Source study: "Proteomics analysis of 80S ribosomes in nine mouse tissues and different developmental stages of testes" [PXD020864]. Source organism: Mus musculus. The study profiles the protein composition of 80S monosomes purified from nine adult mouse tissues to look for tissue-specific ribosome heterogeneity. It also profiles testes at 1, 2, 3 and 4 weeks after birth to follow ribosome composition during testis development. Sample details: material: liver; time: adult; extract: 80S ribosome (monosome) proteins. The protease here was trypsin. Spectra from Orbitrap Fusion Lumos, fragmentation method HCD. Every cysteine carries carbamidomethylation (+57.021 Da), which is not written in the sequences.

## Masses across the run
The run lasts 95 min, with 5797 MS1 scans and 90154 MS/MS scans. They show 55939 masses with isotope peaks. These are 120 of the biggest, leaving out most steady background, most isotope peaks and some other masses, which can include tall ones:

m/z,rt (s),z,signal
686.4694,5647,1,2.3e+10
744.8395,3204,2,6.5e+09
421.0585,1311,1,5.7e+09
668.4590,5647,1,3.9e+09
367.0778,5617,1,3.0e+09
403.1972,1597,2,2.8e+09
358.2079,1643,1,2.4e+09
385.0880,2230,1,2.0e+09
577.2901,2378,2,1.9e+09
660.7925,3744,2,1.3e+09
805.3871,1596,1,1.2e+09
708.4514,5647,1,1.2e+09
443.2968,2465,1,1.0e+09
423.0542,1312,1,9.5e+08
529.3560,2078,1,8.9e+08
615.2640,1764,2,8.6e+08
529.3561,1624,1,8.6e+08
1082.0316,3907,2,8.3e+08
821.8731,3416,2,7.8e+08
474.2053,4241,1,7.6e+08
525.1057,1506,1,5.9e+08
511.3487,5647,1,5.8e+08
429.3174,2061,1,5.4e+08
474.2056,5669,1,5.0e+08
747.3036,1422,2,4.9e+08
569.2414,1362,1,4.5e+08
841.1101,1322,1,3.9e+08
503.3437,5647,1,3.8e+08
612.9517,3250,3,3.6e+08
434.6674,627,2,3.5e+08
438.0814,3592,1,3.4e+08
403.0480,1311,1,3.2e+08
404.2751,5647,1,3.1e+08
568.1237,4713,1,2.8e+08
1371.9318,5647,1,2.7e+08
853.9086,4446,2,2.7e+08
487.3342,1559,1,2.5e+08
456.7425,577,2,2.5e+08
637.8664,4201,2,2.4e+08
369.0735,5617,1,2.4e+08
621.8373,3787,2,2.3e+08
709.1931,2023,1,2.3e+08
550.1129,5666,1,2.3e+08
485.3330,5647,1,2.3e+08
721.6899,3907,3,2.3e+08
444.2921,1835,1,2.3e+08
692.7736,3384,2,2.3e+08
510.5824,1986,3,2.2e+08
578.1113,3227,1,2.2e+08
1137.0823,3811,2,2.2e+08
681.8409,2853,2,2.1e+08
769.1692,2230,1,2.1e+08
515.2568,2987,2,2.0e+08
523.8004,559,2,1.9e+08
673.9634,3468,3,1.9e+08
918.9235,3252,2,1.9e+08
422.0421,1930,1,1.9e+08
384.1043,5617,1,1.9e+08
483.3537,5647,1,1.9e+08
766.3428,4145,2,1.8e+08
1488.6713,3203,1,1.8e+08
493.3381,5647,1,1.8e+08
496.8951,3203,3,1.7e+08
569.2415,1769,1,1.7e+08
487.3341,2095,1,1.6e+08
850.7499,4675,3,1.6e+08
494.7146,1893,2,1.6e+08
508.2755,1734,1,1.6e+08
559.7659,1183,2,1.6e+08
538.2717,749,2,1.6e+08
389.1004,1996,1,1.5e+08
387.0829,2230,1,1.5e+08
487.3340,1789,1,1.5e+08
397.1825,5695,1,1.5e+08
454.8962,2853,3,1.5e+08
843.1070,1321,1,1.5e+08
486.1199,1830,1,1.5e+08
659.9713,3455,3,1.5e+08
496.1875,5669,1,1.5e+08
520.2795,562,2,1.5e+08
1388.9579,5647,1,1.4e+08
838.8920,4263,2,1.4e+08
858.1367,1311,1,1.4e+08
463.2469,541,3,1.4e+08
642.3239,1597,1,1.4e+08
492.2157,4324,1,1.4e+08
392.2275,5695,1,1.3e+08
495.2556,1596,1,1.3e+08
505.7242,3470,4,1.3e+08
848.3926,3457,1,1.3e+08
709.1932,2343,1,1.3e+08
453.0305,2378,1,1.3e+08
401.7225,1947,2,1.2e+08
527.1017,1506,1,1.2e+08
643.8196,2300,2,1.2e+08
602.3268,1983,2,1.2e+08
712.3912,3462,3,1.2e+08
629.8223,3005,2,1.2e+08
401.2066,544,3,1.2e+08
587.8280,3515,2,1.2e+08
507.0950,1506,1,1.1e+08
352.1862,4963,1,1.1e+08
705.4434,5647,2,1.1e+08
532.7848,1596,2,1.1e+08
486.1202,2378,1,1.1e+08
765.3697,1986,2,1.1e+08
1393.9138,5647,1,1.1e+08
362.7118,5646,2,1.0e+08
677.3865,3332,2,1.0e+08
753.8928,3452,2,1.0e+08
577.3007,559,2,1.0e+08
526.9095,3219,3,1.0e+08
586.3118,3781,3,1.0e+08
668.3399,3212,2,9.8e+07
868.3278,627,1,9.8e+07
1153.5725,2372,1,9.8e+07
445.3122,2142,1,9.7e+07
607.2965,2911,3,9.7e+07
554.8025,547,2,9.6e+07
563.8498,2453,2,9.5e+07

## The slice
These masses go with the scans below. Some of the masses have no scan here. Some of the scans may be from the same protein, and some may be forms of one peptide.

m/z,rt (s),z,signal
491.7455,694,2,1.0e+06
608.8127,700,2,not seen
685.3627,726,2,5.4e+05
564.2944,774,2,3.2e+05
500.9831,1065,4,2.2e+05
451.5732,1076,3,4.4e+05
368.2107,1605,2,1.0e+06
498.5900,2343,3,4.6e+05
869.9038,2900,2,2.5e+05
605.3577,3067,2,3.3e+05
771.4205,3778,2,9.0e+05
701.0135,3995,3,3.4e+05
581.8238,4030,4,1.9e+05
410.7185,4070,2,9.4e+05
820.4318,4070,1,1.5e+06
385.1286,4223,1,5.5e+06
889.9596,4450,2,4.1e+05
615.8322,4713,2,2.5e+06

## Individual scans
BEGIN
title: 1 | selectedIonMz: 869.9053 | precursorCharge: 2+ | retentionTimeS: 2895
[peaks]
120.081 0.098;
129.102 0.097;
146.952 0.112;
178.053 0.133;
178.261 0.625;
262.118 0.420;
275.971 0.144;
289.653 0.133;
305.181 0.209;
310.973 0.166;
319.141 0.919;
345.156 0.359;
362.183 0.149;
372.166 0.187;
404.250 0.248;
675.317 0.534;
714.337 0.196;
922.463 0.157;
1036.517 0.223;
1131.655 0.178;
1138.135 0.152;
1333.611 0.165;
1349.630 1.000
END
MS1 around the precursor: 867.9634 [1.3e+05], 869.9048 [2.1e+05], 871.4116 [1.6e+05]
Candidate peptides:
1) FNGAPTDNFQQDVGTK (probable)
Marked peaks:
120.08 imm F
129.10 y1-H2O
262.12 b2
305.18 y3
319.14 b3
372.17 b4-H2O
404.25 y4
675.32 y12(2+)
922.46 y8
1036.52 y9
1349.63 y12

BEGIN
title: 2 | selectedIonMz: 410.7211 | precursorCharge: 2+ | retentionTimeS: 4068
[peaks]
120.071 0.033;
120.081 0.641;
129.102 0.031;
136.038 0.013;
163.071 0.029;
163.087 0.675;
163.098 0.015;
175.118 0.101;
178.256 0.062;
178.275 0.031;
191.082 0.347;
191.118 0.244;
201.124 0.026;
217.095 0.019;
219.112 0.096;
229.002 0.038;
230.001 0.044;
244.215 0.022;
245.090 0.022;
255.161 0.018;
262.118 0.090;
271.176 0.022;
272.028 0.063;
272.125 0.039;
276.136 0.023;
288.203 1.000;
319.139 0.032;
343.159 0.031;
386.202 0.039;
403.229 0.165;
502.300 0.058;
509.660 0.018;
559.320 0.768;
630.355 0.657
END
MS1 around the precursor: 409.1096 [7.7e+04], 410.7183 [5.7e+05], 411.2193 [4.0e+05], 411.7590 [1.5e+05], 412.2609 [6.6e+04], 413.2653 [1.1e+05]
Candidate peptides:
1) (+43.01)-FAGVDIR (probable)
Marked peaks:
120.08 imm F
163.09 a1
175.12 y1
191.08 b1
262.12 b2
271.18 y2-NH3
272.13 int. GVD
288.20 y2
319.14 b3
343.16 int. AGVD
386.20 y3-NH3
403.23 y3
502.30 y4
559.32 y5
630.36 y6

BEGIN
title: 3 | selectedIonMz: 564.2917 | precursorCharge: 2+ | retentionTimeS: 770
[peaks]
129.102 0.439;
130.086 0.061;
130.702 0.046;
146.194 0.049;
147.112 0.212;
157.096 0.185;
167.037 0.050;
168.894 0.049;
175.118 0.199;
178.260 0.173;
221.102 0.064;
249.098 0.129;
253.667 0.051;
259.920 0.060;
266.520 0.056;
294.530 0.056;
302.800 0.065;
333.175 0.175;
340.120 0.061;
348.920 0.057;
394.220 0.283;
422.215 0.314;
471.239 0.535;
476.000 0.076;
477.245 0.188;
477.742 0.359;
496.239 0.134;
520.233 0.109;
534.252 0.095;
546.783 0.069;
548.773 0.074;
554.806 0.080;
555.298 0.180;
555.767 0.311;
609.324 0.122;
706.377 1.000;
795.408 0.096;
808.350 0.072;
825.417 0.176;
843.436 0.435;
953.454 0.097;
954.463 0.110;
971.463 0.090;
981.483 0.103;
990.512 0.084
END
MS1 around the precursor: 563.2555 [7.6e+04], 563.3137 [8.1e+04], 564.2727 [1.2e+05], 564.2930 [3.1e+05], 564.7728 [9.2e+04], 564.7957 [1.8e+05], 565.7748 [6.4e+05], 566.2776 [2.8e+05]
Candidate peptides:
1) GVQHPLYGEK (probable)
Marked peaks:
129.10 a2
130.09 y1-NH3
147.11 y1
157.10 b2
333.18 y3
394.22 a4
422.22 b4
477.25 y8-H2O(2+)
477.74 y8-NH3(2+)
496.24 y4
555.30 prec-H2O(2+)
609.32 y5
706.38 y6
795.41 b7
825.42 y7-H2O
843.44 y7
954.46 y8-NH3
981.48 b9

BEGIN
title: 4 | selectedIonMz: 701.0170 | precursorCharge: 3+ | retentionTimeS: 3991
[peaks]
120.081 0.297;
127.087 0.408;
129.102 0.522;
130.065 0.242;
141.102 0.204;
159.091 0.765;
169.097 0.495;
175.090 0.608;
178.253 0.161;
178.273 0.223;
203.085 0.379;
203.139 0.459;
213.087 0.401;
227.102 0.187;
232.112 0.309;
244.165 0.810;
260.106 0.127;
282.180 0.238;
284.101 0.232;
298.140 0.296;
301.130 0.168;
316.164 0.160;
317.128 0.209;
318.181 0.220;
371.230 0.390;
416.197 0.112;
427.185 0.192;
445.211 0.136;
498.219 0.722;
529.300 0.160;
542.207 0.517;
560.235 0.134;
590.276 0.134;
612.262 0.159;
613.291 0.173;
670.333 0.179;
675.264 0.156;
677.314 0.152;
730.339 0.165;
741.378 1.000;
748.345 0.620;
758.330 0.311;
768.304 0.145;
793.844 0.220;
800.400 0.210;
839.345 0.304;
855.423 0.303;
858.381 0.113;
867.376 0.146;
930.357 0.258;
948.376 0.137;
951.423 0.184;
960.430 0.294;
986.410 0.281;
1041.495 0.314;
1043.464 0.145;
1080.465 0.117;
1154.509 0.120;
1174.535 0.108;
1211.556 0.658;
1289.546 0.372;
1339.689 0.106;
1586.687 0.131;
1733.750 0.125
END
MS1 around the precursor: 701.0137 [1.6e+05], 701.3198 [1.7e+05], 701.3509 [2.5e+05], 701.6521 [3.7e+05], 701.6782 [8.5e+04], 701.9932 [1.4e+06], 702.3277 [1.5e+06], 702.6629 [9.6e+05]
Candidate peptides:
1) AMEGIFIKPGADLSTGHDEL (probable)
Marked peaks:
120.08 imm F
175.09 a2
203.09 b2
670.33 y13(2+)
758.33 y7
800.40 y15(2+)
1211.56 y12

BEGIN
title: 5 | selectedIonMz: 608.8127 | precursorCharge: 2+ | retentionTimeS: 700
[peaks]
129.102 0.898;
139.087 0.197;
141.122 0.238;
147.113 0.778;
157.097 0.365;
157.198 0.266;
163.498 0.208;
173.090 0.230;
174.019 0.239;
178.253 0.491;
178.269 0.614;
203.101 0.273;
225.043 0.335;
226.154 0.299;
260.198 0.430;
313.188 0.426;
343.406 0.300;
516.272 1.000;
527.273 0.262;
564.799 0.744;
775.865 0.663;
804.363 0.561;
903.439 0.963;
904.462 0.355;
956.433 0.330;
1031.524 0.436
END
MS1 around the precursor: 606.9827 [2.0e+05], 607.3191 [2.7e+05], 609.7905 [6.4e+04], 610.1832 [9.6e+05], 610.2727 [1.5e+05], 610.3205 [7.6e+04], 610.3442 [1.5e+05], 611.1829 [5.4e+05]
Candidate peptides:
1) SPKVENDGELK as its M+1 isotope (confident)
Marked peaks:
129.10 y1-H2O
147.11 y1
157.10 a2
226.15 int. PK
260.20 y2
313.19 b3
516.27 y9(2+)
564.80 y10(2+)
804.36 y7
903.44 y8
956.43 b9
1031.52 y9

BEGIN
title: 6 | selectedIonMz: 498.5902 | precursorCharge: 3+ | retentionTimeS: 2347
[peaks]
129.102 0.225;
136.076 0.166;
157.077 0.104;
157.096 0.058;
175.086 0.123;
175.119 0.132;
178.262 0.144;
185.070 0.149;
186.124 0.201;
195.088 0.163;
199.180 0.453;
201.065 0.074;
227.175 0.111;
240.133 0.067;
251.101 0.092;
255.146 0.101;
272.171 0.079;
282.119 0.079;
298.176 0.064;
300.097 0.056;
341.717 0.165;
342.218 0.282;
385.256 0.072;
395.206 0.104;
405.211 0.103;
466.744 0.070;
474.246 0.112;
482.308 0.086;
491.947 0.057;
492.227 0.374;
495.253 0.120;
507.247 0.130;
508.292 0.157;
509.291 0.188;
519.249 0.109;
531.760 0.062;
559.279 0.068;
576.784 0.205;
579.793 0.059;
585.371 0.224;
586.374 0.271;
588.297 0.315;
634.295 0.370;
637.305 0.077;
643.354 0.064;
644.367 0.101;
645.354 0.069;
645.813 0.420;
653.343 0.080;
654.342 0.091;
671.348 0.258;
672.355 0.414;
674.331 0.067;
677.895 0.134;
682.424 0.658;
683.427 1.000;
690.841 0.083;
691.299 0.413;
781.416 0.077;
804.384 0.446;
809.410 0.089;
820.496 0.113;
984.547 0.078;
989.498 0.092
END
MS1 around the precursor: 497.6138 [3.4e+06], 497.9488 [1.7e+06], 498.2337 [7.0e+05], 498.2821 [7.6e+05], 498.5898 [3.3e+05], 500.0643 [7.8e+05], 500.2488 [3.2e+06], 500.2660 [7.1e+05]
Candidate peptides:
1) LIDYGKLGDTNER (confident)
Marked peaks:
136.08 imm Y
175.12 y1
199.18 a2
227.18 b2
466.74 y8(2+)
495.25 y9(2+)
519.25 y4
576.78 y10(2+)
634.30 y11(2+)
690.84 y12(2+)
691.30 y6
804.38 y7
989.50 y9
Likely also present: HGSIIYHPSLLPR (3+), giving b2 195.09, y2 272.17, b3 282.12, y3 385.26, b4 395.21, y5 585.37, b6 671.35, y6 682.42

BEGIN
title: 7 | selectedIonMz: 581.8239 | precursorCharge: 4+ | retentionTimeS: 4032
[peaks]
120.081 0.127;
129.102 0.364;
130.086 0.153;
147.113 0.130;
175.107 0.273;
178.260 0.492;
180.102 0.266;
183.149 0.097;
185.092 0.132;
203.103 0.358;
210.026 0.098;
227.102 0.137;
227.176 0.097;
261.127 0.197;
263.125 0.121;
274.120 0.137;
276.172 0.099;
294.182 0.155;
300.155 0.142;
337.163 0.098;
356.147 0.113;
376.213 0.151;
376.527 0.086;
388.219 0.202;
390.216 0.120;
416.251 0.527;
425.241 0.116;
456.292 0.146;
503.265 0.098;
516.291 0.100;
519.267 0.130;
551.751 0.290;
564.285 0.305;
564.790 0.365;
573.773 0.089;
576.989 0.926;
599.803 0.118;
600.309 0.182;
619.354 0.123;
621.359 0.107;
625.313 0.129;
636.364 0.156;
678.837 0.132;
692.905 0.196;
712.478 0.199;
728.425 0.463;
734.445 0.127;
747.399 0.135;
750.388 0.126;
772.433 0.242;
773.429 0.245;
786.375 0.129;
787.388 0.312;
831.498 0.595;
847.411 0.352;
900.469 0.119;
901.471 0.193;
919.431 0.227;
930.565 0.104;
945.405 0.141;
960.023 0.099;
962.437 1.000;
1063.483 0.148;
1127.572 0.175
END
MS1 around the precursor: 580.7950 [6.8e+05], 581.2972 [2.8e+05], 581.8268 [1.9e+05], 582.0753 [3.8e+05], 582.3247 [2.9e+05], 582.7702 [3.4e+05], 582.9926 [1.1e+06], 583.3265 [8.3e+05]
Candidate peptides:
1) (+43.01)-GVHTVKNPENFKVPLDVIFK (unlikely)
Marked peaks:
120.08 imm F
129.10 y1-H2O
130.09 y1-NH3
147.11 y1
276.17 y2-H2O
294.18 y2
337.16 b3
390.22 b7(2+)
416.25 y7(2+)
425.24 int. VPLD
503.27 b9(2+)
519.27 b5-H2O
621.36 y5
734.45 y6
747.40 b13(2+)
773.43 y13(2+)
831.50 y7
901.47 b16-NH3(2+)
930.57 y8

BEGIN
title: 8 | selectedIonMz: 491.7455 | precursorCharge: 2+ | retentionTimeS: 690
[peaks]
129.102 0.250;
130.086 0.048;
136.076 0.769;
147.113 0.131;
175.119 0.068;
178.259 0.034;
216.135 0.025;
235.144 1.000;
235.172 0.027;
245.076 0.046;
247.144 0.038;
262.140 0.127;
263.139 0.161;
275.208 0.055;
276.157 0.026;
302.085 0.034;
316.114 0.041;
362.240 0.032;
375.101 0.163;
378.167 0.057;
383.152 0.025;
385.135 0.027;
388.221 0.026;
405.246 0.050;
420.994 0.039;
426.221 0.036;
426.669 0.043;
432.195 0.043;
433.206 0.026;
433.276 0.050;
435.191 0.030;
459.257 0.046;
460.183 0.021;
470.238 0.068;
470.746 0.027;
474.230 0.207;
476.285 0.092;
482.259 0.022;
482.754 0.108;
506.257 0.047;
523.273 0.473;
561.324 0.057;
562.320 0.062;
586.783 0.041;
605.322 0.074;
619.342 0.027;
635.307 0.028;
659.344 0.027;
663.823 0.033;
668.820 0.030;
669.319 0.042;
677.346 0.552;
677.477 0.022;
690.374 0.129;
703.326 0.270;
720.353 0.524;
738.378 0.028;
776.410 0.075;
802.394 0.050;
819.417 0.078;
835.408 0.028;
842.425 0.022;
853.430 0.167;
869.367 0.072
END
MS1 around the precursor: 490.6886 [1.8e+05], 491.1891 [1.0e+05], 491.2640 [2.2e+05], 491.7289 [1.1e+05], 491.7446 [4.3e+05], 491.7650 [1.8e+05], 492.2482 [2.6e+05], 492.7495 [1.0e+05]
Candidate peptides:
1) YVDEASK(+43.01)K (likely)
Marked peaks:
129.10 y1-H2O
130.09 y1-NH3
136.08 imm Y
147.11 y1
235.14 a2
245.08 int. DE
263.14 b2
316.11 int. DEA
378.17 b3
388.22 y3-NH3
405.25 y3
459.26 y4-NH3
476.29 y4
605.32 y5
703.33 y6-NH3
720.35 y6
802.39 y7-NH3
819.42 y7

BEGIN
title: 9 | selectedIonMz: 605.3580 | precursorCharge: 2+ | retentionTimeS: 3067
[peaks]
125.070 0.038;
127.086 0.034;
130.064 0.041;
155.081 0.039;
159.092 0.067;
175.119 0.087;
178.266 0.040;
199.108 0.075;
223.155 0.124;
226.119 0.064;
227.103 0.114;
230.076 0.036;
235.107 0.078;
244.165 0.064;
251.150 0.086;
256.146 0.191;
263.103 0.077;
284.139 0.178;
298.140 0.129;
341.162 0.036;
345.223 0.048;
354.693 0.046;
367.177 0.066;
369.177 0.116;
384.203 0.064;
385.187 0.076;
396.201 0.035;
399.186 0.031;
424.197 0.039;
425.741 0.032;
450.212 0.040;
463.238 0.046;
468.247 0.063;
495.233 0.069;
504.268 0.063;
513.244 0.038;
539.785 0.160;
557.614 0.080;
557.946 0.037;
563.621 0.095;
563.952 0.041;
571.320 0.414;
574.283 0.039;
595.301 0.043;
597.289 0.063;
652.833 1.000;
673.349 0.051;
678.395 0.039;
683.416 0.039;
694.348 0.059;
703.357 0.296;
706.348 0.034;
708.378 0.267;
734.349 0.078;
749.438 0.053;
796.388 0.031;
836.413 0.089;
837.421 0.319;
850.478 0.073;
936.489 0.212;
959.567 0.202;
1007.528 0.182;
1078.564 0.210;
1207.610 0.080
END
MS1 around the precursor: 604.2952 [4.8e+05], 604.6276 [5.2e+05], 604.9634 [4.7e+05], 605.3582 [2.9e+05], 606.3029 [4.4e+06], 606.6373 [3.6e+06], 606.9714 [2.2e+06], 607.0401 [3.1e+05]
Candidate peptides:
1) HIYLGLPAAVR (probable)
Marked peaks:
175.12 y1
223.16 a2
251.15 b2
345.22 y3
396.20 b3-H2O
683.42 y7
959.57 y9

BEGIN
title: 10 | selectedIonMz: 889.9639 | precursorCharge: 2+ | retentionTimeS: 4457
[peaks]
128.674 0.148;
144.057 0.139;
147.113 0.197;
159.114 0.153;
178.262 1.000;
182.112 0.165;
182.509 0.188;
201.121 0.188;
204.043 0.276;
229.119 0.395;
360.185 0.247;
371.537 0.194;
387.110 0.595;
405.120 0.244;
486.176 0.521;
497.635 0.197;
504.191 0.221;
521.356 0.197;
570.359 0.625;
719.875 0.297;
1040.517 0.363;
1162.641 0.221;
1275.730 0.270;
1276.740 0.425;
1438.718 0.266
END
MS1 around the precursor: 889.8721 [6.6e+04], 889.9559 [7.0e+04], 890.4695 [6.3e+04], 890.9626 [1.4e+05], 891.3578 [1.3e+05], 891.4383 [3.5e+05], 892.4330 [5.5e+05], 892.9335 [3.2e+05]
Candidate peptides:
1) (+43.01)-CNSVLTYNLTPVVQK (possible)
Marked peaks:
147.11 y1
204.04 b1
387.11 b3-H2O
405.12 b3
486.18 b4-H2O
504.19 b4
570.36 y5
1162.64 y10
1275.73 y11

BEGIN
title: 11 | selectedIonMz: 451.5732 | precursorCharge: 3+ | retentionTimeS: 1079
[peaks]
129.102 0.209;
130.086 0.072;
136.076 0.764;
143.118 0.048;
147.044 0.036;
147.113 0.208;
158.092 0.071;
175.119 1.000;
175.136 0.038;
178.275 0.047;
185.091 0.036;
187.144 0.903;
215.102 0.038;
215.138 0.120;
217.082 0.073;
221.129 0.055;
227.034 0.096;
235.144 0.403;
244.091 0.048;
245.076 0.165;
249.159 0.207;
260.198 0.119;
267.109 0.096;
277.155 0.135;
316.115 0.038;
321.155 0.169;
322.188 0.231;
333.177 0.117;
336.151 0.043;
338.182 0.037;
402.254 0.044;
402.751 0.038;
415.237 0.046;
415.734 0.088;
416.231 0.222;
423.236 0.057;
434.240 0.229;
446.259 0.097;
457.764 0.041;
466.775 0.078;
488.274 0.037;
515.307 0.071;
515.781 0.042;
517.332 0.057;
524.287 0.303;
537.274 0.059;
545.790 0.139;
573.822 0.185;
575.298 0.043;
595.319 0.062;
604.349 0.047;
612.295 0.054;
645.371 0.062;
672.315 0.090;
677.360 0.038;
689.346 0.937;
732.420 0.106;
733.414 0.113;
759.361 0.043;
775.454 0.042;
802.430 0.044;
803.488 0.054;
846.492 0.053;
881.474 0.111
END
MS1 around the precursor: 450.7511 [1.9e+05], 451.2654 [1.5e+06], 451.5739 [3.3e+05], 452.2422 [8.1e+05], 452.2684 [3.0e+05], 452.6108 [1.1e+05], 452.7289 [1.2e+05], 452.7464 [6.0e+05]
Candidate peptides:
1) YVDEASK(+43.01)KEIK (unlikely)
2) (+43.01)-YVDEASKKEIK (unlikely)
Same sequence; the site is what is uncertain.
Marked peaks (first sequence):
129.10 y1-H2O
130.09 y1-NH3
136.08 imm Y
147.11 y1
235.14 a2
260.20 y2
415.24 y7-NH3(2+)
488.27 y8(2+)
517.33 y4
537.27 y9-NH3(2+)
545.79 y9(2+)
595.32 y10(2+)
775.45 y6
846.49 y7

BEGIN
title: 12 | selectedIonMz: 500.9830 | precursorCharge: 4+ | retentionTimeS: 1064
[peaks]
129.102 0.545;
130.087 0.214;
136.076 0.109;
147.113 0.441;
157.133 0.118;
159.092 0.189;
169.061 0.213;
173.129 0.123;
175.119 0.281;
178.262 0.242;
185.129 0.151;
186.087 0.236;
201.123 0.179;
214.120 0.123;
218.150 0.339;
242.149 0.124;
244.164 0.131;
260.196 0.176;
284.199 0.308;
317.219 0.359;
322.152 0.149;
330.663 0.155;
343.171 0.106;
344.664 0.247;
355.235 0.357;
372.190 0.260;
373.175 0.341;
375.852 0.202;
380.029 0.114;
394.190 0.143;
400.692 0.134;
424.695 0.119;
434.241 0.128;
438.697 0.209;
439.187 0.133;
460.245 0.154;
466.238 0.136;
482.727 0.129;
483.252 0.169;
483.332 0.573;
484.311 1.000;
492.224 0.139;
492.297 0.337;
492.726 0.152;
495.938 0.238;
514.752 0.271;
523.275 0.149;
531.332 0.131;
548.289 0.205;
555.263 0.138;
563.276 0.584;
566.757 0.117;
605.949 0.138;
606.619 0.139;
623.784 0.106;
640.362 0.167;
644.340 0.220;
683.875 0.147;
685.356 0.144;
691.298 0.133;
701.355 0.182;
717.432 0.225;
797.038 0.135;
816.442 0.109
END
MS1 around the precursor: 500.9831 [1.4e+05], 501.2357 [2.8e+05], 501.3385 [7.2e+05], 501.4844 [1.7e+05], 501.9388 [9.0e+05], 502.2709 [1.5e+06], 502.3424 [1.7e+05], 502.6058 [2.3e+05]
Candidate peptides:
1) GQHEVHGMPSANAHNTWK (confident)
Marked peaks:
129.10 y1-H2O
130.09 y1-NH3
147.11 y1
159.09 imm W
169.06 b2-NH3
186.09 b2
343.17 y5(2+)
344.66 b6(2+)
373.18 b7(2+)
375.85 y10(3+)
434.24 y3
438.70 b8(2+)
514.75 y9(2+)
548.29 y4
563.28 y10(2+)
605.95 y16(3+)

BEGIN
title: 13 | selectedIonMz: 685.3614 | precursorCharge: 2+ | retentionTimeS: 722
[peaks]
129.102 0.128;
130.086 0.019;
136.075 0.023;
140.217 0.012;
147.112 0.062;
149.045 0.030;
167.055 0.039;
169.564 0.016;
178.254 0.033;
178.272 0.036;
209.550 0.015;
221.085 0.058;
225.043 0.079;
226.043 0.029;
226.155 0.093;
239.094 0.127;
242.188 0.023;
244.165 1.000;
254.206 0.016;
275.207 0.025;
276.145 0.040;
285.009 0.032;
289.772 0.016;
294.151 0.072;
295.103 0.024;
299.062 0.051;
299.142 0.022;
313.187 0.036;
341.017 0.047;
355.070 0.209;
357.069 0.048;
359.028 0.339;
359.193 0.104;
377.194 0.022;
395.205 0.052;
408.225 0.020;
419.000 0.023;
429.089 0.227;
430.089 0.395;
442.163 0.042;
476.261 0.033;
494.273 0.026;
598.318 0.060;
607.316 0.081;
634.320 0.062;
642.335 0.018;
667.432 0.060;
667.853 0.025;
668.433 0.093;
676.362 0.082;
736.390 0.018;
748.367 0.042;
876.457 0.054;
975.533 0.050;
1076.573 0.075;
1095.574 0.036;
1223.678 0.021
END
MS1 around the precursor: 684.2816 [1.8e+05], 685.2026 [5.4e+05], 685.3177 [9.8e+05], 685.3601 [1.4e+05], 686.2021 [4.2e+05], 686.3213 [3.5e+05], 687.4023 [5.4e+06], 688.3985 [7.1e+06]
Candidate peptides:
1) GVHTVKNPENFK (confident)
Marked peaks:
129.10 a2
130.09 y1-NH3
147.11 y1
276.15 b3-H2O
377.19 b4-H2O
395.21 b4
408.23 y3
476.26 b5-H2O
494.27 b5
598.32 y10-H2O(2+)
607.32 y10(2+)
634.32 y5
676.36 prec-H2O(2+)
748.37 y6
876.46 y7
975.53 y8
1076.57 y9

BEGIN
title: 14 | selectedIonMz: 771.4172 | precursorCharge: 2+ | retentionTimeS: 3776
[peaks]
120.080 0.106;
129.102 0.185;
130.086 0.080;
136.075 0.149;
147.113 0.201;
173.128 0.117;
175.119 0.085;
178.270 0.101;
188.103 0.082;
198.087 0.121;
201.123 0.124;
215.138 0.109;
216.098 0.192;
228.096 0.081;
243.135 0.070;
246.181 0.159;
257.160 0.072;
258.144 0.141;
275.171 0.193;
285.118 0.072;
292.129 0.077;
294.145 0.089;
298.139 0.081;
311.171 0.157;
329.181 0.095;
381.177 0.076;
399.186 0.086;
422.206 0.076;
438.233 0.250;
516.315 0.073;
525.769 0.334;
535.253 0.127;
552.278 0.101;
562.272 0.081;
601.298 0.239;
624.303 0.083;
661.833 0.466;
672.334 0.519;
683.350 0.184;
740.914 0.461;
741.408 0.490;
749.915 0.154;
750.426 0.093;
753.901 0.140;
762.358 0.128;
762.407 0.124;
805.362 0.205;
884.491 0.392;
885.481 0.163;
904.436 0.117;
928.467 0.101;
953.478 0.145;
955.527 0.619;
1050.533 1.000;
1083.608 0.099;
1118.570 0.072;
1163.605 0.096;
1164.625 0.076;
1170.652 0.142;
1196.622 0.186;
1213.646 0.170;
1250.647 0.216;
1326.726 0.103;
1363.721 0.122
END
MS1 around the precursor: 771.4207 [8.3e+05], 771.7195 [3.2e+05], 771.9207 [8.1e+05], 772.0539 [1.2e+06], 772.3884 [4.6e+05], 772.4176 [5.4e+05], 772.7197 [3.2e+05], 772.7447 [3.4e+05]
Candidate peptides:
1) QSISK(+43.01)ALVAYYQK (probable)
Marked peaks:
129.10 y1-H2O
130.09 y1-NH3
136.08 imm Y
147.11 y1
188.10 a2
198.09 b2-H2O
216.10 b2
257.16 y2-H2O
258.14 y2-NH3
275.17 y2
311.17 b3-H2O
329.18 b3
399.19 b4-NH3
438.23 y3
601.30 y4
672.33 y5
762.41 prec-H2O(2+)
884.49 y7
955.53 y8
1196.62 y10-NH3
1213.65 y10
1250.65 b11-NH3

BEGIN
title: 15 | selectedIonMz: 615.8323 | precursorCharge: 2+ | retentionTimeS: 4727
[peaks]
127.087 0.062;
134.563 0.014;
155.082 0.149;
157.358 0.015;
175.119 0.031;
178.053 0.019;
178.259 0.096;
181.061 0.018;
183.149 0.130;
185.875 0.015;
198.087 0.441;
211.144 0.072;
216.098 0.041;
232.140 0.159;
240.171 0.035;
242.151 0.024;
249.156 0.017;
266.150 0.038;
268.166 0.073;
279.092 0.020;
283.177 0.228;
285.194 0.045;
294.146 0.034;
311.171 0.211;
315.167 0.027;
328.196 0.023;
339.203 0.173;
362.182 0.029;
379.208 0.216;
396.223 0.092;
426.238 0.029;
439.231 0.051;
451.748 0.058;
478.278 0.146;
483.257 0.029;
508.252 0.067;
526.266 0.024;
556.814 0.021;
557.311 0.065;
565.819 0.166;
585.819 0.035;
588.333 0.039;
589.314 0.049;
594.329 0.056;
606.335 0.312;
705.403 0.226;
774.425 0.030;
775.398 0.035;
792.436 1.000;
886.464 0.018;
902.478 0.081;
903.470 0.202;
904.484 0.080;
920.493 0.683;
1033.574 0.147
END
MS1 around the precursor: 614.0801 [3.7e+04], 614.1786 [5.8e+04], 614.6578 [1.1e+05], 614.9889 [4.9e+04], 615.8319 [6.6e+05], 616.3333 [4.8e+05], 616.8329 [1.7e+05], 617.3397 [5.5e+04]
Candidate peptides:
1) (+43.01)-GPLQSVQVFGR (probable)
Marked peaks:
175.12 y1
183.15 int. PL-CO
198.09 b2
211.14 int. PL
216.10 int. QS
232.14 y2
242.15 int. LQ
283.18 a3
311.17 b3
315.17 int. QSV
339.20 int. PLQ
362.18 y3-NH3
379.21 y3
439.23 b4
451.75 y8-H2O(2+)
478.28 y4
508.25 b5-H2O
526.27 b5
556.81 y10-H2O(2+)
557.31 y10-NH3(2+)
565.82 y10(2+)
589.31 y5-NH3
606.34 y5
705.40 y6
774.43 y7-H2O
792.44 y7
902.48 y8-H2O
903.47 y8-NH3
920.49 y8
1033.57 y9

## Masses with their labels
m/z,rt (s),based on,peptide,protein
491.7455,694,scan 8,YVDEASK(+43.01)K (uncertain),"Rps16, if the peptide is right"
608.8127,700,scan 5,SPKVENDGELK as its M+1 isotope,Slco1a1
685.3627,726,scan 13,GVHTVKNPENFK,Lamp2
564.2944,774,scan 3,GVQHPLYGEK,Slco1a1
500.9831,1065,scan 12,GQHEVHGMPSANAHNTWK,Sdf2l1
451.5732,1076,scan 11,YVDEASK(+43.01)KEIK (only a guess),"Rps16, if the peptide is right"
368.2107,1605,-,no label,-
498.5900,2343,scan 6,LIDYGKLGDTNER,Mrpl17
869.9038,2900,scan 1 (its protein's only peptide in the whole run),FNGAPTDNFQQDVGTK,St6gal1 (rests on one peptide)
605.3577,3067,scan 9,HIYLGLPAAVR,Slco1a1
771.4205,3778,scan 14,QSISK(+43.01)ALVAYYQK,Rps16
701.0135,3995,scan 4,AMEGIFIKPGADLSTGHDEL,Sdf2l1
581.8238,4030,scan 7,(+43.01)-GVHTVKNPENFKVPLDVIFK (only a guess),"Lamp2, if the peptide is right"
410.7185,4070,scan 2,(+43.01)-FAGVDIR,Rps16
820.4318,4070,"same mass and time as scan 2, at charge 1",(+43.01)-FAGVDIR,Rps16
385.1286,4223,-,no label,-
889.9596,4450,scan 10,(+43.01)-CNSVLTYNLTPVVQK (only a guess),"Lamp2, if the peptide is right"
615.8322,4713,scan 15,(+43.01)-GPLQSVQVFGR,Rps16

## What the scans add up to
- Scans 2, 14 and 15: 3 peptides of Small ribosomal subunit protein uS9 (Rps16, P14131). These scans cover residues 5-15, 63-69 and 86-98 of its 146 residues. Scans 8 and 11 may belong here too.
- Scans 3, 5 and 9: 3 peptides of Solute carrier organic anion transporter family member 1A1 (Slco1a1, Q9QXZ6). These scans cover residues 424-433, 599-609 and 657-667 of its 670 residues.
- Scans 4 and 12: 2 peptides of Stromal cell-derived factor 2-like protein 1 (Sdf2l1, Q9ESP1). These scans cover residues 184-221 of its 221 residues.